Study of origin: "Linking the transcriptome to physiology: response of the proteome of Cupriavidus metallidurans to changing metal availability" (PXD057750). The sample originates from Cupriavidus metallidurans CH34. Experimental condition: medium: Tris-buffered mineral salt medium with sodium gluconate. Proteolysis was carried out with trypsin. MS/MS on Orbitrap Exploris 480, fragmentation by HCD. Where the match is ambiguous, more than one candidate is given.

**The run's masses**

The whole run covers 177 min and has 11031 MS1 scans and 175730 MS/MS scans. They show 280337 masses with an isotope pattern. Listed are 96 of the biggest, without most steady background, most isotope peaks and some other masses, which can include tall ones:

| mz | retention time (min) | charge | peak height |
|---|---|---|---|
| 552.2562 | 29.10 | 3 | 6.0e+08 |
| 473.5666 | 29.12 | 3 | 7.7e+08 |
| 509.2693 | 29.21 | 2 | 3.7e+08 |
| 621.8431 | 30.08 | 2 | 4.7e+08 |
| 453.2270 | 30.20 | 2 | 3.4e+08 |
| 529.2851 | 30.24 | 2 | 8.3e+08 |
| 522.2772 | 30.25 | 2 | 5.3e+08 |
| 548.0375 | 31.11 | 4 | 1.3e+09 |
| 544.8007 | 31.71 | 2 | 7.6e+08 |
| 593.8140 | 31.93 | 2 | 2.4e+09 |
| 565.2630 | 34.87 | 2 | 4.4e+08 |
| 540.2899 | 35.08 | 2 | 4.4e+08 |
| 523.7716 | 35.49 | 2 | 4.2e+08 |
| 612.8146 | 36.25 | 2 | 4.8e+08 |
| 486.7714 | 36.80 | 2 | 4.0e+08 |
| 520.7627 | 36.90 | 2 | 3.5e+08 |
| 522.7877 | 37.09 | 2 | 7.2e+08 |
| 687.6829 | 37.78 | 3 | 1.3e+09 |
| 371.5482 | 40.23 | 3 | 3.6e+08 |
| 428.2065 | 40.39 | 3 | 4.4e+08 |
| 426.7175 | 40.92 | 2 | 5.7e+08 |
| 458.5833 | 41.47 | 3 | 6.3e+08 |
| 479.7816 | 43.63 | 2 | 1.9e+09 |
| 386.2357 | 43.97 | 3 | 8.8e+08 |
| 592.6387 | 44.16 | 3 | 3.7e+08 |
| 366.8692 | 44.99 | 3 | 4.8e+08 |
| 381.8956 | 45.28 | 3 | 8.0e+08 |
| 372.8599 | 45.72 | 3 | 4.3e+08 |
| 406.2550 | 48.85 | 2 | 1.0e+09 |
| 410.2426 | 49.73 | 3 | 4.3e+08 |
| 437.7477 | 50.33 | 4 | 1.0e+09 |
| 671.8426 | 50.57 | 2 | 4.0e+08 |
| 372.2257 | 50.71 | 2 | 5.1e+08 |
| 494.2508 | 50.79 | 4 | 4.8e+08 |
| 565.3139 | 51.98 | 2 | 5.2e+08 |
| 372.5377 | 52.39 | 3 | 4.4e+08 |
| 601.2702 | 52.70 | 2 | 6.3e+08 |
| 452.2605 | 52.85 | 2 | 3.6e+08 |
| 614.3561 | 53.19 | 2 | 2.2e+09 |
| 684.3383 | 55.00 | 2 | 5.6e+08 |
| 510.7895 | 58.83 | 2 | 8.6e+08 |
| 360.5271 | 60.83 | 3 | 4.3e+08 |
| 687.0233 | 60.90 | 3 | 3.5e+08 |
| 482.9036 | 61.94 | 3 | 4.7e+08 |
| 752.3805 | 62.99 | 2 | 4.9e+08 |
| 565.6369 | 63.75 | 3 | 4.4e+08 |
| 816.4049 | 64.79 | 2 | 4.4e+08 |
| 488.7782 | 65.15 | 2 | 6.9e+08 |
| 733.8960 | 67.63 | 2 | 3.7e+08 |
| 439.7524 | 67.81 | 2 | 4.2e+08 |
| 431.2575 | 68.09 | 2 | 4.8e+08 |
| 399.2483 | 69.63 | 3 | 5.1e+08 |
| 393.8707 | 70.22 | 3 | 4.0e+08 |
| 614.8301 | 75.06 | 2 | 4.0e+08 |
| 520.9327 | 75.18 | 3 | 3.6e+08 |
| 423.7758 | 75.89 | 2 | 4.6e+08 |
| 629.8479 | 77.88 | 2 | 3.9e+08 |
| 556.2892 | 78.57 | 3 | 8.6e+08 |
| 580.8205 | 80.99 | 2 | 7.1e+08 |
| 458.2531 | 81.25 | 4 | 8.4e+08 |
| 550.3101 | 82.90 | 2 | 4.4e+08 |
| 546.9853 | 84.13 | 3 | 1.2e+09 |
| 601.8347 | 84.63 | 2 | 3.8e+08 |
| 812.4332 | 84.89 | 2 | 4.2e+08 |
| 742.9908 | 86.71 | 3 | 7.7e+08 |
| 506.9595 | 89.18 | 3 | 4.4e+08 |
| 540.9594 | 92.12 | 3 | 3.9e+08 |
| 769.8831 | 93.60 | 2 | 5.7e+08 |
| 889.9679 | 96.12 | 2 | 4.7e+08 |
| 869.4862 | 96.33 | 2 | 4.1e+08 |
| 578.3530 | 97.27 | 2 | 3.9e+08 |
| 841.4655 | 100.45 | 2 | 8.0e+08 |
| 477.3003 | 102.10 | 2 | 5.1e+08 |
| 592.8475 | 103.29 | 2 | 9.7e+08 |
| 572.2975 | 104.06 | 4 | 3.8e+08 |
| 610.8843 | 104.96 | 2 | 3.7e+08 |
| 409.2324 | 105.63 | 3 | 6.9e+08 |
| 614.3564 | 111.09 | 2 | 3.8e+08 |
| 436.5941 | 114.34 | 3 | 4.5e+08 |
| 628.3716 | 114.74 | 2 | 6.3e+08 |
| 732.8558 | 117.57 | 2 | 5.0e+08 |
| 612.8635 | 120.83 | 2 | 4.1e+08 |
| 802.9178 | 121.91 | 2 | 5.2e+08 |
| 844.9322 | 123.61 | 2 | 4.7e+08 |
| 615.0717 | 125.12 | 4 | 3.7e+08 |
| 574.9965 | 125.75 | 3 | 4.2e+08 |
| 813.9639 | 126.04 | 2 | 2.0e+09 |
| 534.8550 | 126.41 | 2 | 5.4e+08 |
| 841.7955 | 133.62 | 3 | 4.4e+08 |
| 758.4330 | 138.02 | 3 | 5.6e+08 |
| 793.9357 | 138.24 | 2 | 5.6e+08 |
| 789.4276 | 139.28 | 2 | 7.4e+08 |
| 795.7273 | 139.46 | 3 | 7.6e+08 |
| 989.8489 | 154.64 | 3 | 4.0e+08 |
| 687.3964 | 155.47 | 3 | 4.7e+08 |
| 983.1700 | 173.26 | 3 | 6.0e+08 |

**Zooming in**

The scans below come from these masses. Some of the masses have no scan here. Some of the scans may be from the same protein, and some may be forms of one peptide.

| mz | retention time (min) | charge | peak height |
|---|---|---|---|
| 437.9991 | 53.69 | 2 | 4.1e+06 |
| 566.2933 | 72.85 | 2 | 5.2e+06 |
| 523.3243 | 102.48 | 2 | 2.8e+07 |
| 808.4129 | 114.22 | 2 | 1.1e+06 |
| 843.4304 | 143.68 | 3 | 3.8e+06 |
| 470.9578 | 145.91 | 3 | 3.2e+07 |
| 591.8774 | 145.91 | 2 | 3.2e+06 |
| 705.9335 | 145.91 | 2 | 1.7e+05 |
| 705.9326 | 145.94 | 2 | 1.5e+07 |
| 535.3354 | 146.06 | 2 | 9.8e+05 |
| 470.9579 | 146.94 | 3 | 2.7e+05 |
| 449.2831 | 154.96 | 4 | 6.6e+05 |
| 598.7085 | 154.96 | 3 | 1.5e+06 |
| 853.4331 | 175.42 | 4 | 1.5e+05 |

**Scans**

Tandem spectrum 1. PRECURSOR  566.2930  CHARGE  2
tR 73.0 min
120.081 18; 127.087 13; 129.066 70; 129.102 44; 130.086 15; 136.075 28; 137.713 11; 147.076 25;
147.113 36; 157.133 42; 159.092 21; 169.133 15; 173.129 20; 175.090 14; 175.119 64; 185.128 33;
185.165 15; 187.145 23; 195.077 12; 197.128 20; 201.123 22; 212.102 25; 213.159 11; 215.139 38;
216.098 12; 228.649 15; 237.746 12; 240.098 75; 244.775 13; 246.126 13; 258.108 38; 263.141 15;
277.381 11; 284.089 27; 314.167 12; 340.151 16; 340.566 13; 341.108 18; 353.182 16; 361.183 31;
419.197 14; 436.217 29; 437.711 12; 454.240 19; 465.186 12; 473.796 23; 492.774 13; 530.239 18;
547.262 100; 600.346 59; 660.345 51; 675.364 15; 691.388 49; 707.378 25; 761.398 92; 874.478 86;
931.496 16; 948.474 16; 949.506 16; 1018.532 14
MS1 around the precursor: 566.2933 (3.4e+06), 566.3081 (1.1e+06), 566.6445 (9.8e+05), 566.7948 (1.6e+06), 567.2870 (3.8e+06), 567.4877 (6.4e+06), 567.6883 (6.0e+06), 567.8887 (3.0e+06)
Candidates, best first:
#1 EQLTIWGER [0.99]
From: Signal recognition particle receptor FtsY (ftsY, Q1LRQ9)
Assignments: imm(W) at 159.09; y1 at 175.12; b2-H2O at 240.10; b2 at 258.11; b3-H2O at 353.18; y3 at 361.18; y4-NH3 at 530.24; y4 at 547.26; y5 at 660.35; y6 at 761.40; y7 at 874.48

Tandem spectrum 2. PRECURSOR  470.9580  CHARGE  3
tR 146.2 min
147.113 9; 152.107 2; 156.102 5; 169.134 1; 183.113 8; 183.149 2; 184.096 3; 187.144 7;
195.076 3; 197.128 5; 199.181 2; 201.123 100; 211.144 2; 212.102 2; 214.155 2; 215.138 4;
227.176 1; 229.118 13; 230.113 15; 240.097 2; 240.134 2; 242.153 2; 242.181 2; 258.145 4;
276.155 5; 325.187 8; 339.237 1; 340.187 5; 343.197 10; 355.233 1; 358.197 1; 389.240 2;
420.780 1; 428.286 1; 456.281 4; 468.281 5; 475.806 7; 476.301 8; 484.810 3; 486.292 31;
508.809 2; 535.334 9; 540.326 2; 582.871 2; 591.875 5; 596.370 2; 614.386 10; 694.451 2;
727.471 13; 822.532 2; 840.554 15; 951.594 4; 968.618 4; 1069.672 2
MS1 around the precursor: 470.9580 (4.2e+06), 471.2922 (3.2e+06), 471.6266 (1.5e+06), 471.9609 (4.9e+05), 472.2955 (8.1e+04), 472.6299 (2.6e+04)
Candidates, best first:
#1 DLLTQLLKPLEK [0.99]
From: Signal recognition particle receptor FtsY (ftsY, Q1LRQ9)
Assignments: y1 at 147.11; int(PL-CO) at 183.15; int(LT-CO) at 187.14; int(LT-H2O) at 197.13; int(LL-CO) at 199.18; a2 at 201.12; int(PL) at 211.14; int(TQ-H2O) at 212.10; int(LT) at 215.14; int(LL) at 227.18; b2 at 229.12; int(TQ) at 230.11; y2-H2O at 258.15; y2 at 276.16; int(LTQ-H2O) at 325.19; int(LKP) at 339.24; int(PLE) at 340.19; int(LTQ) at 343.20; y6-H2O++ at 355.23; y3 at 389.24; y7++ at 420.78; int(LLTQ) at 456.28; y4-H2O at 468.28; y8-H2O++ at 475.81; y8-NH3++ at 476.30; y8++ at 484.81; y4 at 486.29; y9++ at 535.33; y10-H2O++ at 582.87; y10++ at 591.88; y5 at 614.39; y6 at 727.47; y7 at 840.55; y8-NH3 at 951.59; y8 at 968.62

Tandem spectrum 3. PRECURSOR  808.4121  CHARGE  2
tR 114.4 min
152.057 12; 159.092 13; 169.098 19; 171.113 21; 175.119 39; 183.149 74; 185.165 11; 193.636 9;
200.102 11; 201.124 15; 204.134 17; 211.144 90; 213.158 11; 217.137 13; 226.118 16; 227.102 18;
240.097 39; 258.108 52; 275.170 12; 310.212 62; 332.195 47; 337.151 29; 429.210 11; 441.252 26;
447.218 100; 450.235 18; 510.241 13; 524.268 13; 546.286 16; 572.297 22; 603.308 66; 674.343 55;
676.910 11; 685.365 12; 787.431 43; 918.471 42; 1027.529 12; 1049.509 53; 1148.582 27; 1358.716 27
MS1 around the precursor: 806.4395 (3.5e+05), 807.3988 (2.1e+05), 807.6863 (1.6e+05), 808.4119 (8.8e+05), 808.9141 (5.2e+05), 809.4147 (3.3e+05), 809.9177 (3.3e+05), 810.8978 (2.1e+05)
Candidates, best first:
#1 EQPLVMMIAGVN(+0.98)GAGK [0.99]
From: Signal recognition particle receptor FtsY (ftsY, Q1LRQ9)
Assignments: int(PL-CO) at 183.15; int(LV-CO) at 185.17; y2 at 204.13; int(PL) at 211.14; int(LV) at 213.16; int(QP) at 226.12; b2-H2O at 240.10; b2 at 258.11; y3 at 275.17; int(PLV) at 310.21; y4 at 332.20; b3-H2O at 337.15; int(PLVM) at 441.25; y5 at 447.22; b4-H2O at 450.24; y6 at 546.29; y7 at 603.31; y8 at 674.34; y9 at 787.43; y10 at 918.47; y11 at 1049.51; y12 at 1148.58; y14 at 1358.72

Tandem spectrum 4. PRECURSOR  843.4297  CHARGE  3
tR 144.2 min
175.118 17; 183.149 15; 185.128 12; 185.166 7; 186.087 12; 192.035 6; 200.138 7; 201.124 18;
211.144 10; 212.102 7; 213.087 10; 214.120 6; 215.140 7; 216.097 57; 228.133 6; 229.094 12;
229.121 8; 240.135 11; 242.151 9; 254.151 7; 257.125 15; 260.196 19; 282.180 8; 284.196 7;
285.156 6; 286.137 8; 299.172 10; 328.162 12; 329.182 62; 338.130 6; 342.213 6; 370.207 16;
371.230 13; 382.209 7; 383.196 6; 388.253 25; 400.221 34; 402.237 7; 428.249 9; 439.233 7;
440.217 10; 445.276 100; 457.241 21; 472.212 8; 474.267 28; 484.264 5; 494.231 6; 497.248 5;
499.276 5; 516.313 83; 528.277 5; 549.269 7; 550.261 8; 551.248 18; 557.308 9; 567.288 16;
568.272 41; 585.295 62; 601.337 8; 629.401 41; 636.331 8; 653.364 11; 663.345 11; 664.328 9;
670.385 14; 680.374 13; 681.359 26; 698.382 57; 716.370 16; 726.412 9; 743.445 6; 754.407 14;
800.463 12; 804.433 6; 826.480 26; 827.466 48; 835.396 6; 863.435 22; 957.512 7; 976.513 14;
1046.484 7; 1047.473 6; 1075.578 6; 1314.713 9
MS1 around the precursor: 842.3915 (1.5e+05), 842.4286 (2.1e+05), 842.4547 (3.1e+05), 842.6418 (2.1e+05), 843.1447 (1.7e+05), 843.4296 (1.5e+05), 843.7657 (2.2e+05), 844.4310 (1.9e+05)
Candidates, best first:
#1 NNVTVVAQESGDPAAVIFDAVNAAR [0.90]
From: Signal recognition particle receptor FtsY (ftsY, Q1LRQ9)
Assignments: y1 at 175.12; b2 at 229.09; b3 at 328.16; b5 at 528.28; y6 at 601.34; a7 at 670.39; b7-H2O at 680.37; b7-NH3 at 681.36; b7 at 698.38; y7 at 716.37; y8 at 863.44; y9 at 976.51; y10 at 1075.58; y13 at 1314.71

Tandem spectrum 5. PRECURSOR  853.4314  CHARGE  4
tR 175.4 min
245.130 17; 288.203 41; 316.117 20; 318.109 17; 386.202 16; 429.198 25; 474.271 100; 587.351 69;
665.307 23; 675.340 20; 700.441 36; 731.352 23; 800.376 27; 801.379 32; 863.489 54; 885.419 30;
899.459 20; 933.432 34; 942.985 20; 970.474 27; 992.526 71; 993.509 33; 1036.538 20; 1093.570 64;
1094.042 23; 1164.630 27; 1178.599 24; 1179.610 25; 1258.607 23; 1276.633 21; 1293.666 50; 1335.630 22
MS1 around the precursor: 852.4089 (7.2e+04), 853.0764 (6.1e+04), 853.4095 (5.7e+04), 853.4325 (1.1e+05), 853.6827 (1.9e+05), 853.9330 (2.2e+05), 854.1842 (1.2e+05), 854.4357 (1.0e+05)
Candidates, best first:
#1 VDEALFEELETALLMADAGVEATEYLLGELR [0.90]
From: Signal recognition particle receptor FtsY (ftsY, Q1LRQ9)
Assignments: int(LM) at 245.13; y2 at 288.20; int(DEA) at 316.12; int(MAD) at 318.11; int(DEAL) at 429.20; y4 at 474.27; y5 at 587.35; b6 at 675.34; y6 at 700.44; y7 at 863.49; b8 at 933.43; y8 at 992.53; y9 at 1093.57; y10 at 1164.63; b11-H2O at 1258.61; y11-NH3 at 1276.63; y11 at 1293.67

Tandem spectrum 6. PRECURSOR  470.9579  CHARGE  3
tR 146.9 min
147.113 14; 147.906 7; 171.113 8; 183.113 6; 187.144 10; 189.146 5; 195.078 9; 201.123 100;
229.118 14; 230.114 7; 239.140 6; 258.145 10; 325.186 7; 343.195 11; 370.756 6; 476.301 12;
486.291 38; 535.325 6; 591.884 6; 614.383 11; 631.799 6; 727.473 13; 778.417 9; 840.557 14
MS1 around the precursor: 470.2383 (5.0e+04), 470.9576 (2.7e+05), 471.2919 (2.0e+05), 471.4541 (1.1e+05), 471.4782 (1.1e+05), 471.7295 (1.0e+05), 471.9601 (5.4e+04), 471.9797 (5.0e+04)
The same precursor as scan 2. The peaks in common include scan 2's b2, y1, y4, y5, y6, y7, y9++ and y10++.
Candidates, best first:
#1 DLLTQLLKPLEK [0.99]
From: Signal recognition particle receptor FtsY (ftsY, Q1LRQ9)
Assignments: y1 at 147.11; a2 at 201.12; b2 at 229.12; int(TQ) at 230.11; y2-H2O at 258.15; int(LTQ-H2O) at 325.19; int(LTQ) at 343.20; y8-NH3++ at 476.30; y4 at 486.29; y9++ at 535.33; y10++ at 591.88; y5 at 614.38; y6 at 727.47; y7 at 840.56

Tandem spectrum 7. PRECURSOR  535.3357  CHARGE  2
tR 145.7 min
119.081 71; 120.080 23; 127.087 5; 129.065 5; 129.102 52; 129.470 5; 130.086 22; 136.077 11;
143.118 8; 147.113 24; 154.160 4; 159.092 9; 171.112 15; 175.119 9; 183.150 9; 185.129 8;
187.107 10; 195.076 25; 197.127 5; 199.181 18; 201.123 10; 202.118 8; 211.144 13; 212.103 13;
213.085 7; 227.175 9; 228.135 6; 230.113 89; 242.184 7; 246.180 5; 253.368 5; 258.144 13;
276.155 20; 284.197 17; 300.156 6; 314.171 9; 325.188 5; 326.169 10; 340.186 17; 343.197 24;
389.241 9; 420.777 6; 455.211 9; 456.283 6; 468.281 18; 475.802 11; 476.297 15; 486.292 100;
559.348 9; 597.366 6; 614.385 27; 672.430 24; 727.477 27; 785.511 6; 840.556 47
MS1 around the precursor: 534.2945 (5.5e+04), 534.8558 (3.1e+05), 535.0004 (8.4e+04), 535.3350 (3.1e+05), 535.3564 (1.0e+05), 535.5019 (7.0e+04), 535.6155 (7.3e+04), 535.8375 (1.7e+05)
Against scan 6, this peptide measures about 341.20 Da lighter. Recurring here: that scan's y1, y4, y5, y6 and y7.
Candidates, best first:
#1 TQLLKPLEK [0.99]
From: Signal recognition particle receptor FtsY (ftsY, Q1LRQ9)
Assignments: y1-H2O at 129.10; y1-NH3 at 130.09; y1 at 147.11; int(PL-CO) at 183.15; int(LL-CO) at 199.18; a2 at 202.12; int(PL) at 211.14; b2-H2O at 212.10; b2-NH3 at 213.09; int(LL) at 227.18; b2 at 230.11; int(LK) at 242.18; y2-H2O at 258.14; y2 at 276.16; b3-H2O at 325.19; b3-NH3 at 326.17; int(PLE) at 340.19; b3 at 343.20; y3 at 389.24; y7++ at 420.78; b4 at 456.28; y4-H2O at 468.28; y8-H2O++ at 475.80; y8-NH3++ at 476.30; y4 at 486.29; y5-NH3 at 597.37; y5 at 614.39; y6 at 727.48; y7 at 840.56

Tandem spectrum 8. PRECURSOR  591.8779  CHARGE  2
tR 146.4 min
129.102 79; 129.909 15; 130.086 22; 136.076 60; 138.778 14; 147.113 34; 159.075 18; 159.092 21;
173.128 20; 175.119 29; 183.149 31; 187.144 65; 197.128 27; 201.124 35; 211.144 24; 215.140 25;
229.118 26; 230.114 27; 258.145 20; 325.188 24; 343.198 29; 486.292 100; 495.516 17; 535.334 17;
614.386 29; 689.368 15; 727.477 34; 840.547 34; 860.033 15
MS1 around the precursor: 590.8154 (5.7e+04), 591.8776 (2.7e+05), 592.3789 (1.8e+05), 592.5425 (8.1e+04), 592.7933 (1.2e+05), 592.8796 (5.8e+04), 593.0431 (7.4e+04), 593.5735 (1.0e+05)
Relative to scan 7, this peptide measures about 113.08 Da heavier. Recurring here: scan 7's y1, y4, y5, y6 and y7. Shifted by that mass: scan 7's b2 to 343.20 (b3 here).
Candidates, best first:
#1 LTQLLKPLEK [0.99]
From: Signal recognition particle receptor FtsY (ftsY, Q1LRQ9)
Assignments: y1-H2O at 129.10; y1-NH3 at 130.09; y1 at 147.11; int(PL-CO) at 183.15; a2 at 187.14; b2-H2O at 197.13; int(PL) at 211.14; b2 at 215.14; int(TQ) at 230.11; y2-H2O at 258.15; b3-H2O at 325.19; b3 at 343.20; y4 at 486.29; y9++ at 535.33; y5 at 614.39; y6 at 727.48; y7 at 840.55

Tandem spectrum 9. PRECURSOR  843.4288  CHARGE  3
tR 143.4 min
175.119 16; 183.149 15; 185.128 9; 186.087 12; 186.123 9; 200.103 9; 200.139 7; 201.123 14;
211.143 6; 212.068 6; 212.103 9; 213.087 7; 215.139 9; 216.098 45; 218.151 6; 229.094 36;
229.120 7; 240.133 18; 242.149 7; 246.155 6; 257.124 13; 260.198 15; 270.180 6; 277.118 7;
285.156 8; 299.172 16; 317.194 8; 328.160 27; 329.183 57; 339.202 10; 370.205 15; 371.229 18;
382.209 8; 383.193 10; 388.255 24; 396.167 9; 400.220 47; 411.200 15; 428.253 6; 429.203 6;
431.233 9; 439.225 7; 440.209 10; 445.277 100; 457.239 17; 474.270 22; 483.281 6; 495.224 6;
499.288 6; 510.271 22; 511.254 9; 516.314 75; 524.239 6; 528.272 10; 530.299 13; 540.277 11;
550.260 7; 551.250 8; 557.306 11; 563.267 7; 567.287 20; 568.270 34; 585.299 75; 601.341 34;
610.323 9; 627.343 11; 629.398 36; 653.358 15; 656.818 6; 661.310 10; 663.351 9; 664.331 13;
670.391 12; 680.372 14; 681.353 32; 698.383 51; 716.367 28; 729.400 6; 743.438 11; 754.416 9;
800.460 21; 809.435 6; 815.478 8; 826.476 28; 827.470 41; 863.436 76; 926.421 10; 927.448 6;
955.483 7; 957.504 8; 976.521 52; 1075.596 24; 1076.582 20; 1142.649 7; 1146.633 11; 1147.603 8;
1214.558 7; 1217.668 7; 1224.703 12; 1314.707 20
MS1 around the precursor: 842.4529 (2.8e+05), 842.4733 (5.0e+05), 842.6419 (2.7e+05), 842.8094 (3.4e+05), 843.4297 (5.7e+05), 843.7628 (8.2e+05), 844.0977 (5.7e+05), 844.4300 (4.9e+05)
The same precursor as scan 4. The peaks in common include scan 4's b7, y1, y6, y7, y8, y9, y10 and y13.
Candidates, best first:
#1 NNVTVVAQESGDPAAVIFDAVNAAR [0.99]
From: Signal recognition particle receptor FtsY (ftsY, Q1LRQ9)
Assignments: y1 at 175.12; b2-NH3 at 212.07; b2 at 229.09; int(PAA) at 240.13; int(AAV) at 242.15; y2 at 246.16; int(NAA) at 257.12; int(VVA) at 270.18; int(AVN) at 285.16; int(VAQ) at 299.17; y3 at 317.19; b3 at 328.16; int(PAAV) at 339.20; int(TVVA) at 371.23; b4-H2O at 411.20; b4 at 429.20; y4 at 431.23; b5-H2O at 510.27; b5-NH3 at 511.25; b5 at 528.27; y5 at 530.30; y6 at 601.34; b6-NH3 at 610.32; b6 at 627.34; a7 at 670.39; b7-H2O at 680.37; b7-NH3 at 681.35; b7 at 698.38; y7 at 716.37; y8 at 863.44; b9 at 955.48; y9 at 976.52; y10 at 1075.60; y11 at 1146.63; b12 at 1214.56; y12 at 1217.67; y13 at 1314.71

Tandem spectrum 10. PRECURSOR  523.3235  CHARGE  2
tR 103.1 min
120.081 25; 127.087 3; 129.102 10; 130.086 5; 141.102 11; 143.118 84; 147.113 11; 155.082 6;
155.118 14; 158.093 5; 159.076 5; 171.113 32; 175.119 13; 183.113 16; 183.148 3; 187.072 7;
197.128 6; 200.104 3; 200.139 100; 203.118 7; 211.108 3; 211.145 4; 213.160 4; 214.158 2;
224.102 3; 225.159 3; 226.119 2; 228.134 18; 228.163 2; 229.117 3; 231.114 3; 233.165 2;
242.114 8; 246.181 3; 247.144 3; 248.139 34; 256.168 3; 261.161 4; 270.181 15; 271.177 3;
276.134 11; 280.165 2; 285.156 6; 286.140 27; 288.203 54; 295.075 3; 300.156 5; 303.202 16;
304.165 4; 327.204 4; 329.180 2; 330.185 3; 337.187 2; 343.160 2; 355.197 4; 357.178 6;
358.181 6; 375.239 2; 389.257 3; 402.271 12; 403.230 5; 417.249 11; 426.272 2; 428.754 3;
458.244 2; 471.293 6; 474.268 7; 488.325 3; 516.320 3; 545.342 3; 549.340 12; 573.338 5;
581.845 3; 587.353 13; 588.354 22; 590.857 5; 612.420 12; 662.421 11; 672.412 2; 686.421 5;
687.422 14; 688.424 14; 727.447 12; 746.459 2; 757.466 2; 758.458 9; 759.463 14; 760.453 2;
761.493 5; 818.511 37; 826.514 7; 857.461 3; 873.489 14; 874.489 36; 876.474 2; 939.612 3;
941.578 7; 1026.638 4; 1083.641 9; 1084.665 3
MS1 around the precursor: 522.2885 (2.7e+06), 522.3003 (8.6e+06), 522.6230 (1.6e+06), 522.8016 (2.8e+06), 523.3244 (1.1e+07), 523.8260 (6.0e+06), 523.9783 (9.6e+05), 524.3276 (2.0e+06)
Candidates, best first:
#1 NIGVLFVGVK [0.99]
From: Signal recognition particle receptor FtsY (ftsY, Q1LRQ9)
Assignments: imm(F) at 120.08; y1-H2O at 129.10; y1-NH3 at 130.09; y1 at 147.11; a2 at 200.14; b2-NH3 at 211.11; b2 at 228.13; y2 at 246.18; int(IGV) at 270.18; b3 at 285.16; y3 at 303.20; int(FVG) at 304.17; y4 at 402.27; int(GVLF) at 417.25; y5 at 549.34; y6 at 662.42; y7 at 761.49; y8 at 818.51
Probably mixed in: GIDAVLADLR/2 at m/z 521.80, with b2 at 171.11; y1 at 175.12; b3 at 286.14; y2 at 288.20; b4 at 357.18; y3 at 403.23; y4 at 474.27; y5 at 587.35; y6 at 686.42

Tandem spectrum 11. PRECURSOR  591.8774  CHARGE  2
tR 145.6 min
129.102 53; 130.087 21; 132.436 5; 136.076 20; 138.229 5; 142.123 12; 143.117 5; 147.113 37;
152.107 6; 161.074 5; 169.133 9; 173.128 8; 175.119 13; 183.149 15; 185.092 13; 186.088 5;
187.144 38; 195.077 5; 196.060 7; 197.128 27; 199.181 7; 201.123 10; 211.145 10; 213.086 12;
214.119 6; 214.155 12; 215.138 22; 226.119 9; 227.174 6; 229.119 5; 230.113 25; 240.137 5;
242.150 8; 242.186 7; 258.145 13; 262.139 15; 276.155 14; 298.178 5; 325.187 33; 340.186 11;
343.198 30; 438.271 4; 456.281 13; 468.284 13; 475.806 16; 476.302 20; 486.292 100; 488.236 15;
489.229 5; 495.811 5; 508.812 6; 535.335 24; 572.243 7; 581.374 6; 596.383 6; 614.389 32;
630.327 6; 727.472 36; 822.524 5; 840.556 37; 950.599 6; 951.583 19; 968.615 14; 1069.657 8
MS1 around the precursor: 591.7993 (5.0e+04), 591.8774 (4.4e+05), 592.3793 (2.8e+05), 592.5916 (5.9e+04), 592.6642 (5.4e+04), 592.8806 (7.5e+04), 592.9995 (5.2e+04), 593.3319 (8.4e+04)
The same precursor as scan 8. Recurring here: scan 8's b2, b3, y1, y4, y5, y6, y7 and y9++.
Candidates, best first:
#1 LTQLLKPLEK [0.99]
From: Signal recognition particle receptor FtsY (ftsY, Q1LRQ9)
Assignments: y1-H2O at 129.10; y1-NH3 at 130.09; y1 at 147.11; int(PL-CO) at 183.15; a2 at 187.14; b2-H2O at 197.13; int(LL-CO) at 199.18; int(PL) at 211.15; int(QL-CO) at 214.16; b2 at 215.14; int(LL) at 227.17; int(TQ) at 230.11; int(QL) at 242.15; int(LK) at 242.19; y2-H2O at 258.15; y2 at 276.16; b3-H2O at 325.19; int(PLE) at 340.19; b3 at 343.20; b4-H2O at 438.27; b4 at 456.28; y4-H2O at 468.28; y8-H2O++ at 475.81; y8-NH3++ at 476.30; y4 at 486.29; y9++ at 535.34; y5-H2O at 596.38; y5 at 614.39; y6 at 727.47; y7 at 840.56; y8-H2O at 950.60; y8-NH3 at 951.58; y8 at 968.62; y9 at 1069.66

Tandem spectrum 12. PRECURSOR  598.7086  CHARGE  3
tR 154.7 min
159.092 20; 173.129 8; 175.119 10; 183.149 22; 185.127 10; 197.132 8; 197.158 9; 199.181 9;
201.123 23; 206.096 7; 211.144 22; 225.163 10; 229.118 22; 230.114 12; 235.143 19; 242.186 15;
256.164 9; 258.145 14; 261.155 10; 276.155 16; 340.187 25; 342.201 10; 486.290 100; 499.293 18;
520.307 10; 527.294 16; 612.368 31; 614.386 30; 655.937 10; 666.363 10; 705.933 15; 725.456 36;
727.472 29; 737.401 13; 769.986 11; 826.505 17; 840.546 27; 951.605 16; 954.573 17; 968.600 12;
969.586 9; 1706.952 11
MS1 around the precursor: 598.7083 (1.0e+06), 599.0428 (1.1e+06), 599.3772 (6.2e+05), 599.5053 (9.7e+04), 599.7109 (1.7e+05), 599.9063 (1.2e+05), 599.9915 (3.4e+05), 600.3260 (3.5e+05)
Against scan 2, the neutral mass is about 383.25 Da heavier. Shared peaks include scan 2's y2, y4, y5, y6, y7 and y8. Shifted by that mass: that scan's b2 to 612.37 (b6 here).
Candidates, best first:
#1 AALKDLLTQLLKPLEK [0.99]
From: Signal recognition particle receptor FtsY (ftsY, Q1LRQ9)
Assignments: int(PL-CO) at 183.15; int(AL) at 185.13; int(DL-CO) at 201.12; int(PL) at 211.14; int(DL) at 229.12; int(TQ) at 230.11; int(LK) at 242.19; b3 at 256.16; y2-H2O at 258.15; y2 at 276.16; int(PLE) at 340.19; int(DLL) at 342.20; y4 at 486.29; b5 at 499.29; b6 at 612.37; y5 at 614.39; y12++ at 705.93; b7 at 725.46; y6 at 727.47; y13++ at 769.99; b8 at 826.51; y7 at 840.55; y8-NH3 at 951.61; b9 at 954.57; y8 at 968.60

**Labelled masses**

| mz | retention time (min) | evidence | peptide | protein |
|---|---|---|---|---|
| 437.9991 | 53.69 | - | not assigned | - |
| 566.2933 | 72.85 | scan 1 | EQLTIWGER | ftsY |
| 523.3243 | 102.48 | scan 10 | NIGVLFVGVK | ftsY |
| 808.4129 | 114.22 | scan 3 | EQPLVMMIAGVN(+0.98)GAGK | ftsY |
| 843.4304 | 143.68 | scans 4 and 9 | NNVTVVAQESGDPAAVIFDAVNAAR | ftsY |
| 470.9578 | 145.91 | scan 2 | DLLTQLLKPLEK | ftsY |
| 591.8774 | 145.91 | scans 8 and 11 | LTQLLKPLEK | ftsY |
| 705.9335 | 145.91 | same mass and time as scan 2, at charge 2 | DLLTQLLKPLEK | ftsY |
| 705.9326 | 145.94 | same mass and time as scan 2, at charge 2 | DLLTQLLKPLEK | ftsY |
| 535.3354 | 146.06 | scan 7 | TQLLKPLEK | ftsY |
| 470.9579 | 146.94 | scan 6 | DLLTQLLKPLEK | ftsY |
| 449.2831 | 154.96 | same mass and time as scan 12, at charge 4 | AALKDLLTQLLKPLEK | ftsY |
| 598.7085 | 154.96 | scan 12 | AALKDLLTQLLKPLEK | ftsY |
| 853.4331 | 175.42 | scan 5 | VDEALFEELETALLMADAGVEATEYLLGELR | ftsY |

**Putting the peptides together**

- Scans 1, 2, 3, 4, 5, 6, 7, 8, 9, 10, 11 and 12: 9 peptides of Signal recognition particle receptor FtsY (ftsY, Q1LRQ9). These scans cover residues 60-100, 116-131, 138-153 and 185-218 of its 340 residues.